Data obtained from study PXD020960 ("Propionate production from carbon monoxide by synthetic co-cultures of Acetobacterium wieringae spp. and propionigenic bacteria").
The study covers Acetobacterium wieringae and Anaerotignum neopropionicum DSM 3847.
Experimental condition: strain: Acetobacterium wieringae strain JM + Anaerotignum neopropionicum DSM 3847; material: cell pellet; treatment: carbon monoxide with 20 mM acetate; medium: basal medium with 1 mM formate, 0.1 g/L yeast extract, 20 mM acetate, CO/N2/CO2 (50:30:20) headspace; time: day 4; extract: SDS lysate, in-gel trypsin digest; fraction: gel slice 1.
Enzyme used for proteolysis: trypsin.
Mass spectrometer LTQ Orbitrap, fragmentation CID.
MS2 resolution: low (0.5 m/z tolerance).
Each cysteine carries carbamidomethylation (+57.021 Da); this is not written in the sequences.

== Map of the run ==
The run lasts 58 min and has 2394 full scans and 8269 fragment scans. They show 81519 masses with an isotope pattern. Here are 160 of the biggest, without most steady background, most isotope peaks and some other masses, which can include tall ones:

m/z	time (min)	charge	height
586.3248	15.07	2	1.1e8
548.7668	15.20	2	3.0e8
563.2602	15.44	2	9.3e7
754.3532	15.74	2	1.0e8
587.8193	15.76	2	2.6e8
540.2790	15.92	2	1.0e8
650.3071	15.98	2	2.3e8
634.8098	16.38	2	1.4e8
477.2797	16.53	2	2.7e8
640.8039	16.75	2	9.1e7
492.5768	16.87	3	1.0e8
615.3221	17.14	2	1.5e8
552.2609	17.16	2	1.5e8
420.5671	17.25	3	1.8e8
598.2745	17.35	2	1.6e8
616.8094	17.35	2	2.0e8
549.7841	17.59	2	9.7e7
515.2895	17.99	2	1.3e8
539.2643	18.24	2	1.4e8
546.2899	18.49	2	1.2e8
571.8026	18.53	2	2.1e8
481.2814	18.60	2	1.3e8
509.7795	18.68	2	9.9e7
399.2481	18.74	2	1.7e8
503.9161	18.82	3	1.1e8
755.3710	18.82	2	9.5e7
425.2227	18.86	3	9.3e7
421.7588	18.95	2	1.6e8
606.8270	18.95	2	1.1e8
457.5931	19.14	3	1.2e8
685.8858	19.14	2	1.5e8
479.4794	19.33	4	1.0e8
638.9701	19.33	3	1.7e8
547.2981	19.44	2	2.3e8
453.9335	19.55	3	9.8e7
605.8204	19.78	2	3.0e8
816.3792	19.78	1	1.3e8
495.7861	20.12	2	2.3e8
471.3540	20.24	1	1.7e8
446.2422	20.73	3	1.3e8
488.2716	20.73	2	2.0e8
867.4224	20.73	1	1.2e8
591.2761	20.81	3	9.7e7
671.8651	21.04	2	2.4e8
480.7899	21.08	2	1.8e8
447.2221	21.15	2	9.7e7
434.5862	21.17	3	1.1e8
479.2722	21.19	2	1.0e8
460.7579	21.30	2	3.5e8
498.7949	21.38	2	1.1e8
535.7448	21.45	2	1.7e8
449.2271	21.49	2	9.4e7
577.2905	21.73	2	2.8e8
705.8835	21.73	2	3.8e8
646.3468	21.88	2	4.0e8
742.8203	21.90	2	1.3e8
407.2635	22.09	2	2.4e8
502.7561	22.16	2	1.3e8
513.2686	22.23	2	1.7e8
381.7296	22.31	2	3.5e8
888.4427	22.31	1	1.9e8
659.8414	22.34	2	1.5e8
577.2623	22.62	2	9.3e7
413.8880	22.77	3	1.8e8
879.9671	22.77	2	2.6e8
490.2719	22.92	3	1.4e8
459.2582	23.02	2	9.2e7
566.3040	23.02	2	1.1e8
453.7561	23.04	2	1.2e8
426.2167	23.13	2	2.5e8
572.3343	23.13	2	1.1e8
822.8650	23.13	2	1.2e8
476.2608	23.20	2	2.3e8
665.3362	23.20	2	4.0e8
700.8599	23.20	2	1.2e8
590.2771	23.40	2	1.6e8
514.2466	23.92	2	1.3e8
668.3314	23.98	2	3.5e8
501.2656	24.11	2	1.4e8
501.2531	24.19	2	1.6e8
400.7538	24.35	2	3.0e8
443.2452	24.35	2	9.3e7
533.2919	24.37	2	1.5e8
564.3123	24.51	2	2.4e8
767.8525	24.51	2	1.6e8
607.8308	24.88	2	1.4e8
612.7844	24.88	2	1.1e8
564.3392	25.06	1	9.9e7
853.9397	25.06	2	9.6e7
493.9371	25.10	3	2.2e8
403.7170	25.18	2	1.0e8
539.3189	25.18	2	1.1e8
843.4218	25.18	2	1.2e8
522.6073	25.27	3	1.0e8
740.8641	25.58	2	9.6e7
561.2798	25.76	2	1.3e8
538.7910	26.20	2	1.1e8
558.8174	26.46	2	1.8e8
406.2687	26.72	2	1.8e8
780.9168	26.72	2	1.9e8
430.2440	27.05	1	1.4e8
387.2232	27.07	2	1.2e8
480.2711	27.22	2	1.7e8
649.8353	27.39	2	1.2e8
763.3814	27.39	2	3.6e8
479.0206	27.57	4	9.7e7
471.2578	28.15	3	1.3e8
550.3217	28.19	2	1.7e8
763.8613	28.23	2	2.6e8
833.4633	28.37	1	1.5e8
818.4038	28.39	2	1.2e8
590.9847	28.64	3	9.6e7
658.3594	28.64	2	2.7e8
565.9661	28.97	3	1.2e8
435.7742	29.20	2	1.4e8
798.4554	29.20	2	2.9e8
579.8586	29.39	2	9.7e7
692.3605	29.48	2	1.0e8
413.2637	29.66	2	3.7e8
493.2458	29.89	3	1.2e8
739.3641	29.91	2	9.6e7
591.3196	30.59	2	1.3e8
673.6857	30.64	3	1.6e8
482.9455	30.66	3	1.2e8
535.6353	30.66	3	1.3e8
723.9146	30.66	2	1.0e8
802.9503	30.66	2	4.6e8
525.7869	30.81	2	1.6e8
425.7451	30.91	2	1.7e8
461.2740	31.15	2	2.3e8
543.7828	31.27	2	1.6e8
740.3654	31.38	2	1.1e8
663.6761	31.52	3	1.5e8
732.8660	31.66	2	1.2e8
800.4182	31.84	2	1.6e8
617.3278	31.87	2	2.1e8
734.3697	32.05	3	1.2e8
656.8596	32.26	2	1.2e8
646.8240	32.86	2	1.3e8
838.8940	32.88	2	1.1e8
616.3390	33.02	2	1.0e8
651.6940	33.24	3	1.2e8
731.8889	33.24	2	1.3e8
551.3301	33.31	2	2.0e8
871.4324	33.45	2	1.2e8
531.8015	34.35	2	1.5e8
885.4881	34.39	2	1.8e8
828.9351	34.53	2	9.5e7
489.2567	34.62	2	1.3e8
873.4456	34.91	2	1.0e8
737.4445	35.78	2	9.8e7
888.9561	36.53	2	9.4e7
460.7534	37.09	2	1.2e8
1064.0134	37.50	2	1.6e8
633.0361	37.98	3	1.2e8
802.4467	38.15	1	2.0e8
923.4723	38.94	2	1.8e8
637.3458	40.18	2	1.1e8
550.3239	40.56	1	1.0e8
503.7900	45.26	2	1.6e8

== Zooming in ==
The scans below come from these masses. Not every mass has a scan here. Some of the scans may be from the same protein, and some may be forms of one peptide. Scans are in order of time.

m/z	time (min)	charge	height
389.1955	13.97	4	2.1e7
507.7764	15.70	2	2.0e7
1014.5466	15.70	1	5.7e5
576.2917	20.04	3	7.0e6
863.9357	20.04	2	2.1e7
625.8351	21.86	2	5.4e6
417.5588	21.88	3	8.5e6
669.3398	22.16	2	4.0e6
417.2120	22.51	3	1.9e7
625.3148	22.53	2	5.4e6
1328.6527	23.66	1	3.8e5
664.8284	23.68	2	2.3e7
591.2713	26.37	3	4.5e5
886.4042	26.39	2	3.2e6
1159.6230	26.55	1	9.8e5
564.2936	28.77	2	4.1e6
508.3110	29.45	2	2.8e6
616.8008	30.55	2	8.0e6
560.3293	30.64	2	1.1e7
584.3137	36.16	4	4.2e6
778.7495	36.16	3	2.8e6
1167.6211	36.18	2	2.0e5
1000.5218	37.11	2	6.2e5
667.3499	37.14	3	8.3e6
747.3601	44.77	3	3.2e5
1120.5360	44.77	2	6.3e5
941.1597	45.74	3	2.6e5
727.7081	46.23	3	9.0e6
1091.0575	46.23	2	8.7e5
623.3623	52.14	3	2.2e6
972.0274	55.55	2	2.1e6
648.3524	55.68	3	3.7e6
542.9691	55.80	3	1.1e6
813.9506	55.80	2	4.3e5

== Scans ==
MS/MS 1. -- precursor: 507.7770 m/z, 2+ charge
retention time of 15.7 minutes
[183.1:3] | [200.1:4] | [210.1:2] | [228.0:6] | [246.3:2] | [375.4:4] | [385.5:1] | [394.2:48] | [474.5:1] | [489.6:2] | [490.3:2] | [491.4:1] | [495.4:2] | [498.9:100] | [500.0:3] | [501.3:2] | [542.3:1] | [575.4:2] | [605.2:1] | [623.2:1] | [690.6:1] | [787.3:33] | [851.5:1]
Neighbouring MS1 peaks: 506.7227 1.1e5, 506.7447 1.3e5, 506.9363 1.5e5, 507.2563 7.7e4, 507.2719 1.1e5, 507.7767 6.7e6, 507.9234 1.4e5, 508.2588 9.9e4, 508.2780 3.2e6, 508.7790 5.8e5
Rank 1: QVPDTVEVK (confidence 99%)
From: Electron transfer flavoprotein small subunit (acrB_2, A0A136WBL4, Anaerotignum neopropionicum)
Assignments: y2 (246.3) | y3 (375.4) | y7 (787.3) | y7^2+ (394.2) | a2 (200.1) | p-H2O^2+ (498.9)

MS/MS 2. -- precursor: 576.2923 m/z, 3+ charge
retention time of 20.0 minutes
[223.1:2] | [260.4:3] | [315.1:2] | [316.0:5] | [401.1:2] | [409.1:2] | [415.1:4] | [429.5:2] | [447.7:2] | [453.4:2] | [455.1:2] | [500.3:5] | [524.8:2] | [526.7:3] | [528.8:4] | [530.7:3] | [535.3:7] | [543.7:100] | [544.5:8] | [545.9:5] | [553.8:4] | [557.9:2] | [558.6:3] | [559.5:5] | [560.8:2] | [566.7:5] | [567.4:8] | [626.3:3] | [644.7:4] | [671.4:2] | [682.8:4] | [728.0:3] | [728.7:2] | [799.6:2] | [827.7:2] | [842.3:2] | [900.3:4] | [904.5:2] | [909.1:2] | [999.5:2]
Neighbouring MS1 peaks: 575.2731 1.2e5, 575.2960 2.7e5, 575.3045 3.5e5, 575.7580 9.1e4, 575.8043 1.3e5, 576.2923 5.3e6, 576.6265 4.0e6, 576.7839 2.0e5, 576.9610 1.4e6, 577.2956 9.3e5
Rank 1: QAIDGDTAQVGPQIGEK (confidence 90%)
From: Electron transfer flavoprotein small subunit (acrB_2, A0A136WBL4, Anaerotignum neopropionicum)
Assignments: y6 (671.4) | b9 (900.3) | b10 (999.5) | b10^2+ (500.3) | b11^2+ (528.8) | y3-NH3 (316.0)

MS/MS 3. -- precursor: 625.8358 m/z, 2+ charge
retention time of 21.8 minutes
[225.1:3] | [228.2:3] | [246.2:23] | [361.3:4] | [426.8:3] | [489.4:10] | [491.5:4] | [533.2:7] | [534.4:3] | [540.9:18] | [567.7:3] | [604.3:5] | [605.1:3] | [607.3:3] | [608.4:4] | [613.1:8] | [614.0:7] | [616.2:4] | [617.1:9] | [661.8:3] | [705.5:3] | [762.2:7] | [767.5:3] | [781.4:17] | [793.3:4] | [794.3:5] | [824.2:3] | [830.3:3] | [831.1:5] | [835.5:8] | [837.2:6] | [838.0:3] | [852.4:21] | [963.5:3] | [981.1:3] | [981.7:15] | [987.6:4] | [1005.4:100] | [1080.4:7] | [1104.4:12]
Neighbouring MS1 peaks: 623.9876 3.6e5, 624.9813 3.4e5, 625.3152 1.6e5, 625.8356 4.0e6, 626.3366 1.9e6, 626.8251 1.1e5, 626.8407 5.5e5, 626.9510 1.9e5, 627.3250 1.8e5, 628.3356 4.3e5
Rank 1: GIVEAYEKDVK (confidence 99%)
From: Electron transfer flavoprotein small subunit (acrB_2, A0A136WBL4, Anaerotignum neopropionicum)
Assignments: y2 (246.2) | y3 (361.3) | y4 (489.4) | y6 (781.4) | y7 (852.4) | y7^2+ (426.8) | y8 (981.7) | y9^2+ (540.9) | b7 (762.2) | b9 (1005.4) | b10 (1104.4) | y2-H2O (228.2) | y7-NH3 (835.5) | y8-H2O (963.5) | b9-H2O (987.6) | p-H2O^2+ (617.1)

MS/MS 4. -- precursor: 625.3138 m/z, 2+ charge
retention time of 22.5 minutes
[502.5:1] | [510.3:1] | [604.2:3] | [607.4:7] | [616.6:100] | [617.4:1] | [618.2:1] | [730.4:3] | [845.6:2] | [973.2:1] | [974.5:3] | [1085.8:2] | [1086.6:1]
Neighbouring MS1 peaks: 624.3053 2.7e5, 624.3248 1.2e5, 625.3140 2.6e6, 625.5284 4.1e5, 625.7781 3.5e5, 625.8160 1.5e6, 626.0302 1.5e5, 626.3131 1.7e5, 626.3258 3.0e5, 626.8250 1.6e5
Rank 1: QFEDGYHIIK (confidence 90%)
From: Electron transfer flavoprotein small subunit (acrB_2, A0A136WBL4, Anaerotignum neopropionicum)
Assignments: y4 (510.3) | y6 (730.4) | y8 (974.5) | p-H2O^2+ (616.6)

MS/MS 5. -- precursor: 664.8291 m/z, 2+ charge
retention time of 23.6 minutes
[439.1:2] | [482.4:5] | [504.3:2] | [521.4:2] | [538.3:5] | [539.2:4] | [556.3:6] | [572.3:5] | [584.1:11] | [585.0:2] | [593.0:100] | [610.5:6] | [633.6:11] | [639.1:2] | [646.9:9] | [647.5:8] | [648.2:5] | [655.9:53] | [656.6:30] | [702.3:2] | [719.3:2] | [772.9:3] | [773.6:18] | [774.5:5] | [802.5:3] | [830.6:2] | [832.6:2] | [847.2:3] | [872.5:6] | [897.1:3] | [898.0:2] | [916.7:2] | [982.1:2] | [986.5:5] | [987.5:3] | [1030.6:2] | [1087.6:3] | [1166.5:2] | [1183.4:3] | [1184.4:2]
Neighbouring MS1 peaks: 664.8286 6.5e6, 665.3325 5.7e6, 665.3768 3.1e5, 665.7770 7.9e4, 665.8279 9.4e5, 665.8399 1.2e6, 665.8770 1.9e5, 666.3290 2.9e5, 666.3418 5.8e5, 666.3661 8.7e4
Rank 1: GSPTNVYQSFTK (confidence 99%)
From: Electron transfer flavoprotein small subunit (acrB_2, A0A136WBL4, Anaerotignum neopropionicum)
Assignments: y4 (482.4) | y5 (610.5) | y6 (773.6) | y7 (872.5) | y8 (986.5) | y9 (1087.6) | y10^2+ (593.0) | b6 (556.3) | b7 (719.3) | y10-H2O^2+ (584.1) | b6-H2O (538.3) | b7-NH3 (702.3) | p-H2O^2+ (655.9) | y6 iso1 (774.5) | y8 iso1 (987.5)

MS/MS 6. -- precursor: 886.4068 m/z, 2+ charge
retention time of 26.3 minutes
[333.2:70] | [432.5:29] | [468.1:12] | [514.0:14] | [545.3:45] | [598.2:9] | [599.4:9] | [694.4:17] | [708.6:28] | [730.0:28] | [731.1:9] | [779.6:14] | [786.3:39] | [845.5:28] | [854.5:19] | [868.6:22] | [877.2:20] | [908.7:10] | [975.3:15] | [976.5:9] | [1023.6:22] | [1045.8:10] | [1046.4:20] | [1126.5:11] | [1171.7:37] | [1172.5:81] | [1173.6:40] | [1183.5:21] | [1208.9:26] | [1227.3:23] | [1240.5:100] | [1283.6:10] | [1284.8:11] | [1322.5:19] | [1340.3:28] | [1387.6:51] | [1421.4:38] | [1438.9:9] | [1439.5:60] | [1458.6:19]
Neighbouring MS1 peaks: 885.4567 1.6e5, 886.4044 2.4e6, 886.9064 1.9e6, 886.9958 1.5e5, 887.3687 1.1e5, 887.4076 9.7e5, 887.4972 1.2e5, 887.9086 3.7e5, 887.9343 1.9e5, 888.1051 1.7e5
Rank 1: EALAM[Oxidation]GCDEAYLVSAR (confidence 99%)
From: Electron transfer flavoprotein small subunit (acrB_2, A0A136WBL4, Anaerotignum neopropionicum)
Assignments: y3 (333.2) | y4 (432.5) | y5 (545.3) | y6 (708.6) | y7 (779.6) | y8 (908.7) | y9 (1023.6) | y10 (1183.5) | y11 (1240.5) | y12 (1387.6) | y12^2+ (694.4) | y13 (1458.6) | y13^2+ (730.0) | y14^2+ (786.3) | b11 (1227.3) | b12 (1340.3) | b13 (1439.5) | b9-H2O (975.3) | b10-H2O (1046.4) | b12-H2O (1322.5) | p-H2O^2+ (877.2) | b9-H2O iso1 (976.5)

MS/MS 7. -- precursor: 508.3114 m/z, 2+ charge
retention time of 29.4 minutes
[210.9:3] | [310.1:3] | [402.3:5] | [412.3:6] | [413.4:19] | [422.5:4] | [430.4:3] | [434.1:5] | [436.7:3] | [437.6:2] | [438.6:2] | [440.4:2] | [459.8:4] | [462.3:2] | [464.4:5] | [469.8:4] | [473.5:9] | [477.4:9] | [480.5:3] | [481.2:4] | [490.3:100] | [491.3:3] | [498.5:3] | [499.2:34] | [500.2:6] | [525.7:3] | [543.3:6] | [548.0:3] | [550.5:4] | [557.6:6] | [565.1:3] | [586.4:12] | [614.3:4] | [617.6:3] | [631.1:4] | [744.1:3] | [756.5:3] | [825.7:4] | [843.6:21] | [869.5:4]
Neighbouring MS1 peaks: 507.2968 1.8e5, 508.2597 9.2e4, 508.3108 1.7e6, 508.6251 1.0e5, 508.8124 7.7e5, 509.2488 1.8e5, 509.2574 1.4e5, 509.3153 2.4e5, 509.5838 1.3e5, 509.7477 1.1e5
Rank 1: ATSGILAAALK (confidence 99%)
From: Electron transfer flavoprotein small subunit (acrB_2, A0A136WBL4, Anaerotignum neopropionicum)
Assignments: y4 (402.3) | y6 (586.4) | y9 (843.6) | b6 (543.3) | b7 (614.3) | b10 (869.5) | y9-H2O^2+ (413.4) | b5-H2O (412.3) | p-H2O^2+ (499.2)

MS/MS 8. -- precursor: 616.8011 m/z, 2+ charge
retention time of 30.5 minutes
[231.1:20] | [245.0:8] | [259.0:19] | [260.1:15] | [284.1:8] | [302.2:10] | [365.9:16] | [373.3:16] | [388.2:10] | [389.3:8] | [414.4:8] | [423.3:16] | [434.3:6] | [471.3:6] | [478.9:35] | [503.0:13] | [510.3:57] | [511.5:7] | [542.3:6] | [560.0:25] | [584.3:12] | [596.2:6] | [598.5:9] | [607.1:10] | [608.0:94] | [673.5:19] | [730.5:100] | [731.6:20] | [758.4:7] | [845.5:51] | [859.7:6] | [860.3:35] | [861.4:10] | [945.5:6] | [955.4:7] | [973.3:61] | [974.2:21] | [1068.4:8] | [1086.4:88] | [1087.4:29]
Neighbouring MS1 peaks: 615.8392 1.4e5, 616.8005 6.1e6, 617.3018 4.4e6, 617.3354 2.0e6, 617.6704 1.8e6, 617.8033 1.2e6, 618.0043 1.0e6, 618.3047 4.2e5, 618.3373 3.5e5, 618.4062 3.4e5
Rank 1: [Gln->pyro-Glu]-QFEDGYHIIK (confidence 99%)
From: Electron transfer flavoprotein small subunit (acrB_2, A0A136WBL4, Anaerotignum neopropionicum)
Assignments: y3 (373.3) | y4 (510.3) | y5 (673.5) | y6 (730.5) | y6^2+ (365.9) | y7 (845.5) | y7^2+ (423.3) | b2 (259.0) | b3 (388.2) | b4 (503.0) | b5 (560.0) | b7 (860.3) | b8 (973.3) | b9 (1086.4) | b5-H2O (542.3) | b8-H2O (955.4) | b9-H2O (1068.4) | a2 (231.1) | a8 (945.5) | p-H2O^2+ (608.0) | y6 iso1 (731.6) | b7 iso1 (861.4) | b9 iso1 (1087.4)

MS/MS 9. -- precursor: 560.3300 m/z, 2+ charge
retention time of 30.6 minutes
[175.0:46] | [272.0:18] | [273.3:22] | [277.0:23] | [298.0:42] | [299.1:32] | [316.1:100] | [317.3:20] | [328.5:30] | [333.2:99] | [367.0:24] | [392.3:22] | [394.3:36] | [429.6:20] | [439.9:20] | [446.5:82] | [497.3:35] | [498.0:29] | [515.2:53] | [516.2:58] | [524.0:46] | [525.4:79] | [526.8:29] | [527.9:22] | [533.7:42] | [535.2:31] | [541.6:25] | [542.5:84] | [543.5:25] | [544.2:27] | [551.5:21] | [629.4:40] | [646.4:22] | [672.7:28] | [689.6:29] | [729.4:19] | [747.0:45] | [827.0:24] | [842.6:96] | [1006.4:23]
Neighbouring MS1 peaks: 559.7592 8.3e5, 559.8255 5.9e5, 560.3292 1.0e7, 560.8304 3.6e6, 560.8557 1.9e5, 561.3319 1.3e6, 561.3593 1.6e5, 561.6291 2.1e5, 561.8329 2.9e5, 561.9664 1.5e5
Rank 1: IGYNIIITGR (confidence 95%)
From: Electron transfer flavoprotein small subunit (acrB_2, A0A136WBL4, Anaerotignum neopropionicum)
Assignments: y1 (175.0) | y3 (333.2) | y4 (446.5) | y6 (672.7) | y9 (1006.4) | a6 (646.4) | p-H2O^2+ (551.5)

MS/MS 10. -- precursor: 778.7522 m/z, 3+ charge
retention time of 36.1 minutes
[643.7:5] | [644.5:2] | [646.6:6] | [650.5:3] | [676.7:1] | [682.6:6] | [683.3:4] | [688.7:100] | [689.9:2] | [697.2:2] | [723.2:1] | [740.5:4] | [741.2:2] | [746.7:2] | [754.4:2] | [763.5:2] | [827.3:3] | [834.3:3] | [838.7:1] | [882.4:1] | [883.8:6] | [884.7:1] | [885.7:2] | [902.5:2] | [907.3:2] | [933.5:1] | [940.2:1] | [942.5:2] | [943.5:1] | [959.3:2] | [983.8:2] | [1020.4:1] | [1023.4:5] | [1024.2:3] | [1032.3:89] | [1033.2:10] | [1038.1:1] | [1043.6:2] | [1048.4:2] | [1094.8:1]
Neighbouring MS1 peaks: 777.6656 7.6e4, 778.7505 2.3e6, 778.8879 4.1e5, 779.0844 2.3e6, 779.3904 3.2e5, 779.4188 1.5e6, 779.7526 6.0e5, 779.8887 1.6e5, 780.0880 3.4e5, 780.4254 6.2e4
Rank 1: DGVPSIINHDDKTGIEAALQLK (confidence 99%)
From: Electron transfer flavoprotein small subunit (acrB_2, A0A136WBL4, Anaerotignum neopropionicum)
Assignments: y8 (885.7) | y9 (942.5) | y10 (1043.6) | y16^2+ (883.8) | y19^2+ (1032.3) | y19^3+ (688.7) | b12^2+ (646.6) | y9 iso1 (943.5)

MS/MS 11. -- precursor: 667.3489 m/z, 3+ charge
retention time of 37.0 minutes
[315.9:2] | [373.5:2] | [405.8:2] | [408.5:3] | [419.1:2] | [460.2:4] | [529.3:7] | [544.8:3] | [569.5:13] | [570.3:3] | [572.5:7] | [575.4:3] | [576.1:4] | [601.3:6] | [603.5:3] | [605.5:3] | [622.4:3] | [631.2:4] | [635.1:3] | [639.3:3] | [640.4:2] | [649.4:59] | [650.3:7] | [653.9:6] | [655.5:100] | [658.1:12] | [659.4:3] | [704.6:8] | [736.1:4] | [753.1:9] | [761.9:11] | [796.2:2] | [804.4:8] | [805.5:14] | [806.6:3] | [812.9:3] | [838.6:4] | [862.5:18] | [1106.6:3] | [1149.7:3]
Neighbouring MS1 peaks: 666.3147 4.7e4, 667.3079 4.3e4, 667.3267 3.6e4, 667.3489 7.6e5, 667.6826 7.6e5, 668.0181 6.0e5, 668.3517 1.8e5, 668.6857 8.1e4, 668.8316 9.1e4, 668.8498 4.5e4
Rank 1: EFGGSDTYATSGILAAALKK (confidence 90%)
From: Electron transfer flavoprotein small subunit (acrB_2, A0A136WBL4, Anaerotignum neopropionicum)
Assignments: y6 (601.3) | y12^2+ (572.5) | y13^2+ (653.9) | y14^2+ (704.6) | y15^2+ (761.9) | y16^2+ (805.5) | y18^2+ (862.5) | b15^2+ (736.1) | y15-H2O^2+ (753.1) | y18-H2O^3+ (569.5) | b5-H2O (460.2)

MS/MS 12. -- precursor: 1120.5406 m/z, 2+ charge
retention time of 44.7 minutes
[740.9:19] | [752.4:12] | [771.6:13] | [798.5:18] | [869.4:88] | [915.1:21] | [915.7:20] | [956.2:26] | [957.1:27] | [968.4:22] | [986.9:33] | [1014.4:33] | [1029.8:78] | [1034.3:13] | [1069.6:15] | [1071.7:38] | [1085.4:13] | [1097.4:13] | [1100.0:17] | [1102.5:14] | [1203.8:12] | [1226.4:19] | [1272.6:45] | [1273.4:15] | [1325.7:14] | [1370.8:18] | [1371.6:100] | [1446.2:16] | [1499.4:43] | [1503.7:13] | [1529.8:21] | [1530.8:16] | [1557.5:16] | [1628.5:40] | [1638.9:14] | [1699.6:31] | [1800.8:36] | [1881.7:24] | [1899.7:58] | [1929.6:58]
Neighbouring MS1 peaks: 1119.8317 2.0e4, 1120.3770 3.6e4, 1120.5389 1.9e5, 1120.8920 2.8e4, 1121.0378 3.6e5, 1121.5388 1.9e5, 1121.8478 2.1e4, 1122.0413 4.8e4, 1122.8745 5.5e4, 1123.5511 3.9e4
Rank 1: LQVPQVSYVEEVQEATEEY (confidence 99%)
From: Electron transfer flavoprotein small subunit (acrB_2, A0A136WBL4, Anaerotignum neopropionicum)
Assignments: y7 (869.4) | y8 (968.4) | y9 (1097.4) | y10 (1226.4) | y11 (1325.7) | y16 (1899.7) | b7 (752.4) | b8 (915.1) | b9 (1014.4) | b11 (1272.6) | b12 (1371.6) | b13 (1499.4) | b14 (1628.5) | b15 (1699.6) | b16 (1800.8) | b17 (1929.6) | y13-H2O (1557.5) | y16-H2O (1881.7) | b11 iso1 (1273.4)

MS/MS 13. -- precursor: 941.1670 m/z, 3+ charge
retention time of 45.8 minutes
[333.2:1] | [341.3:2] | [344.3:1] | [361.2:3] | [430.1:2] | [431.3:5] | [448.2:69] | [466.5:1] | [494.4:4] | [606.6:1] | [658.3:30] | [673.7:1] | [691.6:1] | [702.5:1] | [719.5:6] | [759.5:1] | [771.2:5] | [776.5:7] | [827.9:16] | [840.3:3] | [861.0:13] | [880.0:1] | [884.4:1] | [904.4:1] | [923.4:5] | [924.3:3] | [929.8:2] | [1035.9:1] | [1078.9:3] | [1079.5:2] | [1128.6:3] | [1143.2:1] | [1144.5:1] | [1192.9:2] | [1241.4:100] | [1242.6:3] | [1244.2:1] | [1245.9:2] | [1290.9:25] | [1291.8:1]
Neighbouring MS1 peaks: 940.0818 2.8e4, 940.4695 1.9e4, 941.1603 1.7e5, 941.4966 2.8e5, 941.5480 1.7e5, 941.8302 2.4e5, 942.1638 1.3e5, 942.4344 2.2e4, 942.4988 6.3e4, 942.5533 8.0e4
Rank 1: LQVPQVSYVEEVQEATEEYVVVKR (confidence 90%)
From: Electron transfer flavoprotein small subunit (acrB_2, A0A136WBL4, Anaerotignum neopropionicum)
Assignments: y14^2+ (840.3) | y18^2+ (1078.9) | y19^2+ (1128.6) | y21^2+ (1241.4) | y21^3+ (827.9) | y22^2+ (1290.9) | y22^3+ (861.0) | b3 (341.3)

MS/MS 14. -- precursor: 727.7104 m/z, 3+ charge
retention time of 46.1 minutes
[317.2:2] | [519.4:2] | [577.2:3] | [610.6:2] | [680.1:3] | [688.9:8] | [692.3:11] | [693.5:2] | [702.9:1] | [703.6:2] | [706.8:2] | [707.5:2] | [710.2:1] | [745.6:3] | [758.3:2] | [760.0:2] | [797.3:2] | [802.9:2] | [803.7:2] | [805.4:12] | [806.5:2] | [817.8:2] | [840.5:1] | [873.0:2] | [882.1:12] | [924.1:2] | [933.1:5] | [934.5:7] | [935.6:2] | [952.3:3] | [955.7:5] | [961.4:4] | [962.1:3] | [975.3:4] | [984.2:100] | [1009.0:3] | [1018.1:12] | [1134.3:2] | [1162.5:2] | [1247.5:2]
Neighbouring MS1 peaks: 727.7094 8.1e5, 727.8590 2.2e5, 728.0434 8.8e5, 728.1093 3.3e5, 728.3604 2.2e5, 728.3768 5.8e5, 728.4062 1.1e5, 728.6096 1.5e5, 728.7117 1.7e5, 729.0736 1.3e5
Rank 1: TLGFEDLKDDLELDM[Oxidation]IGLK (confidence 99%)
From: Electron transfer flavoprotein small subunit (acrB_2, A0A136WBL4, Anaerotignum neopropionicum)
Assignments: y5 (577.2) | y6 (692.3) | y7 (805.4) | y8 (934.5) | y10 (1162.5) | y13^2+ (760.0) | y15^2+ (882.1) | y16^2+ (955.7) | y17^2+ (984.2) | b11 (1247.5) | b12^2+ (688.9) | b13^2+ (745.6) | b14^2+ (802.9) | b16^2+ (933.1) | b17^2+ (961.4) | b18^2+ (1018.1) | b18-H2O^2+ (1009.0) | y6 iso1 (693.5) | y7 iso1 (806.5) | y8 iso1 (935.6)

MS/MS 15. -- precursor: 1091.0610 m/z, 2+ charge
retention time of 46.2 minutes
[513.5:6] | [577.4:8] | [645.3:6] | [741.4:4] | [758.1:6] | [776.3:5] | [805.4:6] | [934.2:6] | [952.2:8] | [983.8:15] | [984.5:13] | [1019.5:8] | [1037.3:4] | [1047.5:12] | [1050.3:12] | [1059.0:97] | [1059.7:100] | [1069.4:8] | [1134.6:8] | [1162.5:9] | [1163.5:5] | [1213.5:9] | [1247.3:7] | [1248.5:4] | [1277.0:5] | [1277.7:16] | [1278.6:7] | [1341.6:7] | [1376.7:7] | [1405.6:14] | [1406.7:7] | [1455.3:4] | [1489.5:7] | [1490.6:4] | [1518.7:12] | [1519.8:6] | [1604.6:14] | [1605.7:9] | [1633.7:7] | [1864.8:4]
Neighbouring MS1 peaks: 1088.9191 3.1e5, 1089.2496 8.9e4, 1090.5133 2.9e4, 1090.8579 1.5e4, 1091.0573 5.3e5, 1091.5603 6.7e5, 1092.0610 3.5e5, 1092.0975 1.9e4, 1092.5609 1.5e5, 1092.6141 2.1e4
Same neutral mass as scan 14, in a different charge state and at about the same time. Recurring here: that scan's b11, y5, y7, y8, y10 and y17^2+.
Rank 1: TLGFEDLKDDLELDM[Oxidation]IGLK (confidence 99%)
From: Electron transfer flavoprotein small subunit (acrB_2, A0A136WBL4, Anaerotignum neopropionicum)
Assignments: y5 (577.4) | y7 (805.4) | y8 (934.2) | y9 (1047.5) | y10 (1162.5) | y11 (1277.7) | y12 (1405.6) | y13 (1518.7) | y14 (1633.7) | y17^2+ (983.8) | b7 (776.3) | b9 (1019.5) | b10 (1134.6) | b11 (1247.3) | b12 (1376.7) | b13 (1489.5) | b14 (1604.6) | b16 (1864.8) | b6-H2O (645.3) | b7-H2O (758.1) | y10 iso1 (1163.5) | y11 iso1 (1278.6) | y12 iso1 (1406.7) | b13 iso1 (1490.6) | y13 iso1 (1519.8) | b14 iso1 (1605.7)

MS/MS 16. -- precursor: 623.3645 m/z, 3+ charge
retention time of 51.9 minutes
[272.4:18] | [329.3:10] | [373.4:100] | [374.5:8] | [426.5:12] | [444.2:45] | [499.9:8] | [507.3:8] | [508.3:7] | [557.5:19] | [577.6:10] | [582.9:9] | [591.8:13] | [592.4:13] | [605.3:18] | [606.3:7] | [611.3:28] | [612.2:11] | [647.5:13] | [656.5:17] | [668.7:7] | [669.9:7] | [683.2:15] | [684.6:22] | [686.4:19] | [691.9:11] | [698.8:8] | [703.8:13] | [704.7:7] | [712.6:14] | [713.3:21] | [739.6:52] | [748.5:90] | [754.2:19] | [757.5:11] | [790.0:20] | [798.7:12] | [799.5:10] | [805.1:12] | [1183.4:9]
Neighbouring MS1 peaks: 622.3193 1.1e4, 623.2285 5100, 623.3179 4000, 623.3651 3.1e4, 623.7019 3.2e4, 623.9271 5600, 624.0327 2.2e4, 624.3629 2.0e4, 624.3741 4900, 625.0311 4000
Rank 1: IKTPCLLTAIAELATPR (confidence 99%)
From: Electron transfer flavoprotein small subunit (acrB_2, A0A136WBL4, Anaerotignum neopropionicum)
Assignments: y2 (272.4) | y3 (373.4) | y4 (444.2) | y5 (557.5) | y6 (686.4) | y7 (757.5) | b9^2+ (499.9) | b11^2+ (591.8) | b12^2+ (656.5) | b14^2+ (748.5) | y15-H2O^2+ (805.1) | b11-H2O^2+ (582.9) | b12-H2O^2+ (647.5) | b15-H2O^2+ (790.0) | b13^2+ or b6 (713.3) | b14-H2O^2+ or y7-H2O (739.6) | y3 iso1 (374.5)

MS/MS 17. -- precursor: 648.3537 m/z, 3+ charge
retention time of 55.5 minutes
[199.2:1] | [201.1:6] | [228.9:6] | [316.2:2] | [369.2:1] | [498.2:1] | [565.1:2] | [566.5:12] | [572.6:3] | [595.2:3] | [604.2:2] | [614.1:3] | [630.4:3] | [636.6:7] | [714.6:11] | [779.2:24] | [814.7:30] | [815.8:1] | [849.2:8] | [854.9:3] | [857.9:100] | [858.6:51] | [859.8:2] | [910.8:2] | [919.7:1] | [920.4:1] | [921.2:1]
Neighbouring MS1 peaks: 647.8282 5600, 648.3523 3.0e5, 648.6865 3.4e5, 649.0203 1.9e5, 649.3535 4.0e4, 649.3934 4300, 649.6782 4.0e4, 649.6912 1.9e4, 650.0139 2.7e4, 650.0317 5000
Rank 1: DLSAEEAVQAIIDKLEAK (confidence 90%)
From: Electron transfer flavoprotein small subunit (acrB_2, A0A136WBL4, Anaerotignum neopropionicum)
Assignments: y13^2+ (714.6) | y14^2+ (779.2) | y15^2+ (814.7) | y16^2+ (857.9) | y16^3+ (572.6) | y16-H2O^2+ (849.2) | y16-H2O^3+ (566.5)

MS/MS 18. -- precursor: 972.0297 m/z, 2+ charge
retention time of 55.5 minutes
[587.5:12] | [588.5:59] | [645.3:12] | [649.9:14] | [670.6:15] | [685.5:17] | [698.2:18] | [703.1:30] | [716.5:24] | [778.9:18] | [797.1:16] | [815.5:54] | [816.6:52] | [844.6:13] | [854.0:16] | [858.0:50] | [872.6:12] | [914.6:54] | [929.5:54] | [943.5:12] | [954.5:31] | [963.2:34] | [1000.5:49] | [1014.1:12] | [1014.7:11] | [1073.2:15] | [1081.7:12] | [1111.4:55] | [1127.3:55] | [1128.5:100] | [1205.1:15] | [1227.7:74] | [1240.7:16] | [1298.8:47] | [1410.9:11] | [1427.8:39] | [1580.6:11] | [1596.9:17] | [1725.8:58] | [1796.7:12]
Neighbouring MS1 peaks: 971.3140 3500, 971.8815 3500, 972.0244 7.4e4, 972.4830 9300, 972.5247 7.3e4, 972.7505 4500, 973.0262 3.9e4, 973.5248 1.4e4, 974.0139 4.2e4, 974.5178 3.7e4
Rank 1: DLSAEEAVQAIIDKLEAK (confidence 90%)
From: Electron transfer flavoprotein small subunit (acrB_2, A0A136WBL4, Anaerotignum neopropionicum)
Assignments: y5 (588.5) | y6 (703.1) | y8 (929.5) | y9 (1000.5) | y10 (1128.5) | y11 (1227.7) | y12 (1298.8) | y12^2+ (649.9) | y13 (1427.8) | y14^2+ (778.9) | y16^2+ (858.0) | y17^2+ (914.6) | b6 (645.3) | b7 (716.5) | b8 (815.5) | b9 (943.5) | b11 (1127.3) | b12 (1240.7) | b15 (1596.9) | b16 (1725.8) | b17 (1796.7) | b7-H2O (698.2) | p-H2O^2+ (963.2)

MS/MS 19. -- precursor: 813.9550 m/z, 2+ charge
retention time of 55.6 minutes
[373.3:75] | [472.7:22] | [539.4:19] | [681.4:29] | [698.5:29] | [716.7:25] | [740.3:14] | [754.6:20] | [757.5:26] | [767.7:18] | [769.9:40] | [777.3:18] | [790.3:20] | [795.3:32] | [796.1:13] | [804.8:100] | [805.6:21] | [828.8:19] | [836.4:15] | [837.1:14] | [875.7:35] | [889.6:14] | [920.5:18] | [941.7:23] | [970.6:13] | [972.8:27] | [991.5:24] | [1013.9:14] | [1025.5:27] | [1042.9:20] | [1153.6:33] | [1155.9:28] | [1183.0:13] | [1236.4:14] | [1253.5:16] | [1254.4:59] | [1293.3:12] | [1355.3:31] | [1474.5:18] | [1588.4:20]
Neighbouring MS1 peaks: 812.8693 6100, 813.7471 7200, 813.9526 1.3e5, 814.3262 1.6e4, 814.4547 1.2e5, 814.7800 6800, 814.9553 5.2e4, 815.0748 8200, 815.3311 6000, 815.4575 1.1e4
Rank 1: TPCLLTAIAELATPR (confidence 90%)
From: Electron transfer flavoprotein small subunit (acrB_2, A0A136WBL4, Anaerotignum neopropionicum)
Assignments: y3 (373.3) | y10 (1042.9) | y11 (1155.9) | y5-H2O (539.4) | y14-H2O^2+ (754.6) | y7 or b7 (757.5) | y9 or b9 (941.7) | p-H2O^2+ (804.8)

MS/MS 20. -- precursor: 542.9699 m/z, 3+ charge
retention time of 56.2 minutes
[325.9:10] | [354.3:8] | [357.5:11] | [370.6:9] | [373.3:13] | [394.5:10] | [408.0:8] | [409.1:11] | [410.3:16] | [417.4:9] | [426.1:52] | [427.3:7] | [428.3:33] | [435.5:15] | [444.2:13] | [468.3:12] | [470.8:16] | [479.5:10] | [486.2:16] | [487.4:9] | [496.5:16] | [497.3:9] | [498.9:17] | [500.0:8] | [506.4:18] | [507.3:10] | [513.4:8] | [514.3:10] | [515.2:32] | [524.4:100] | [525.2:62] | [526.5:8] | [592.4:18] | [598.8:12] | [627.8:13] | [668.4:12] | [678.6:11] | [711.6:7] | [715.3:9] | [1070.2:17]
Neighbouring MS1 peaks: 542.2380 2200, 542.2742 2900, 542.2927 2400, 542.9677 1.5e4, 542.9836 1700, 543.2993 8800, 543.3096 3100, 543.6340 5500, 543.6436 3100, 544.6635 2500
Against scan 16, the neutral mass is about 241.18 Da lighter. The peaks in common include scan 16's y3 and y4. Shifted by that mass, divided by the ion's charge: that scan's b14^2+ to 627.8 (b12^2+ here).
Rank 1: TPCLLTAIAELATPR (confidence 90%)
From: Electron transfer flavoprotein small subunit (acrB_2, A0A136WBL4, Anaerotignum neopropionicum)
Assignments: y3 (373.3) | y4 (444.2) | y13^2+ (715.3) | b11^2+ (592.4) | b12^2+ (627.8) | b13^2+ (678.6) | y8^2+ or b8^2+ (435.5) | y6-H2O or b6-H2O (668.4)

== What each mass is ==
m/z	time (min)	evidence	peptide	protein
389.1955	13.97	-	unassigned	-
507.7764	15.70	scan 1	QVPDTVEVK	Electron transfer flavoprotein small subunit (A0A136WBL4)
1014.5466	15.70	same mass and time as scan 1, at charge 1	QVPDTVEVK	Electron transfer flavoprotein small subunit (A0A136WBL4)
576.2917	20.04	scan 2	QAIDGDTAQVGPQIGEK	Electron transfer flavoprotein small subunit (A0A136WBL4)
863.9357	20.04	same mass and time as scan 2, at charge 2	QAIDGDTAQVGPQIGEK	Electron transfer flavoprotein small subunit (A0A136WBL4)
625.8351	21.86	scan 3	GIVEAYEKDVK	Electron transfer flavoprotein small subunit (A0A136WBL4)
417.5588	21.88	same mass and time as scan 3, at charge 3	GIVEAYEKDVK	Electron transfer flavoprotein small subunit (A0A136WBL4)
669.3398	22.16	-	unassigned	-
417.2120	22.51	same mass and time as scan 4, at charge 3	QFEDGYHIIK	Electron transfer flavoprotein small subunit (A0A136WBL4)
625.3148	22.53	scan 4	QFEDGYHIIK	Electron transfer flavoprotein small subunit (A0A136WBL4)
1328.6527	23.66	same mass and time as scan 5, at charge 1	GSPTNVYQSFTK	Electron transfer flavoprotein small subunit (A0A136WBL4)
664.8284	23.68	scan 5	GSPTNVYQSFTK	Electron transfer flavoprotein small subunit (A0A136WBL4)
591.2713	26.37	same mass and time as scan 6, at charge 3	EALAM[Oxidation]GCDEAYLVSAR	Electron transfer flavoprotein small subunit (A0A136WBL4)
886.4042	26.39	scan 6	EALAM[Oxidation]GCDEAYLVSAR	Electron transfer flavoprotein small subunit (A0A136WBL4)
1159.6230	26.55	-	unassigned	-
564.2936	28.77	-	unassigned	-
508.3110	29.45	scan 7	ATSGILAAALK	Electron transfer flavoprotein small subunit (A0A136WBL4)
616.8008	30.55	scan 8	[Gln->pyro-Glu]-QFEDGYHIIK	Electron transfer flavoprotein small subunit (A0A136WBL4)
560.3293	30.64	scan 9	IGYNIIITGR	Electron transfer flavoprotein small subunit (A0A136WBL4)
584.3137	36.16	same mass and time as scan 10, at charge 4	DGVPSIINHDDKTGIEAALQLK	Electron transfer flavoprotein small subunit (A0A136WBL4)
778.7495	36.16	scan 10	DGVPSIINHDDKTGIEAALQLK	Electron transfer flavoprotein small subunit (A0A136WBL4)
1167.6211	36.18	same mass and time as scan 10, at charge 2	DGVPSIINHDDKTGIEAALQLK	Electron transfer flavoprotein small subunit (A0A136WBL4)
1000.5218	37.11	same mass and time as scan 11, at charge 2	EFGGSDTYATSGILAAALKK	Electron transfer flavoprotein small subunit (A0A136WBL4)
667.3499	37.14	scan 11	EFGGSDTYATSGILAAALKK	Electron transfer flavoprotein small subunit (A0A136WBL4)
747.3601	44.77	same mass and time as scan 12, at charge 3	LQVPQVSYVEEVQEATEEY	Electron transfer flavoprotein small subunit (A0A136WBL4)
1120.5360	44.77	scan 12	LQVPQVSYVEEVQEATEEY	Electron transfer flavoprotein small subunit (A0A136WBL4)
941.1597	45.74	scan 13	LQVPQVSYVEEVQEATEEYVVVKR	Electron transfer flavoprotein small subunit (A0A136WBL4)
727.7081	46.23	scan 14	TLGFEDLKDDLELDM[Oxidation]IGLK	Electron transfer flavoprotein small subunit (A0A136WBL4)
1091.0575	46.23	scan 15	TLGFEDLKDDLELDM[Oxidation]IGLK	Electron transfer flavoprotein small subunit (A0A136WBL4)
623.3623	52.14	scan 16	IKTPCLLTAIAELATPR	Electron transfer flavoprotein small subunit (A0A136WBL4)
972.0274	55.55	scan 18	DLSAEEAVQAIIDKLEAK	Electron transfer flavoprotein small subunit (A0A136WBL4)
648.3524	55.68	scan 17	DLSAEEAVQAIIDKLEAK	Electron transfer flavoprotein small subunit (A0A136WBL4)
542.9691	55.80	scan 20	TPCLLTAIAELATPR	Electron transfer flavoprotein small subunit (A0A136WBL4)
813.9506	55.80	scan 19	TPCLLTAIAELATPR	Electron transfer flavoprotein small subunit (A0A136WBL4)

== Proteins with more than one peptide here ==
- Scans 1, 2, 3, 4, 5, 6, 7, 8, 9, 10, 11, 12, 13, 14, 15, 16, 17, 18, 19 and 20: 16 peptides of Electron transfer flavoprotein small subunit (acrB_2, A0A136WBL4, Anaerotignum neopropionicum). These scans cover residues 9-17, 28-49, 72-185, 191-232 and 243-260 of its 263 residues.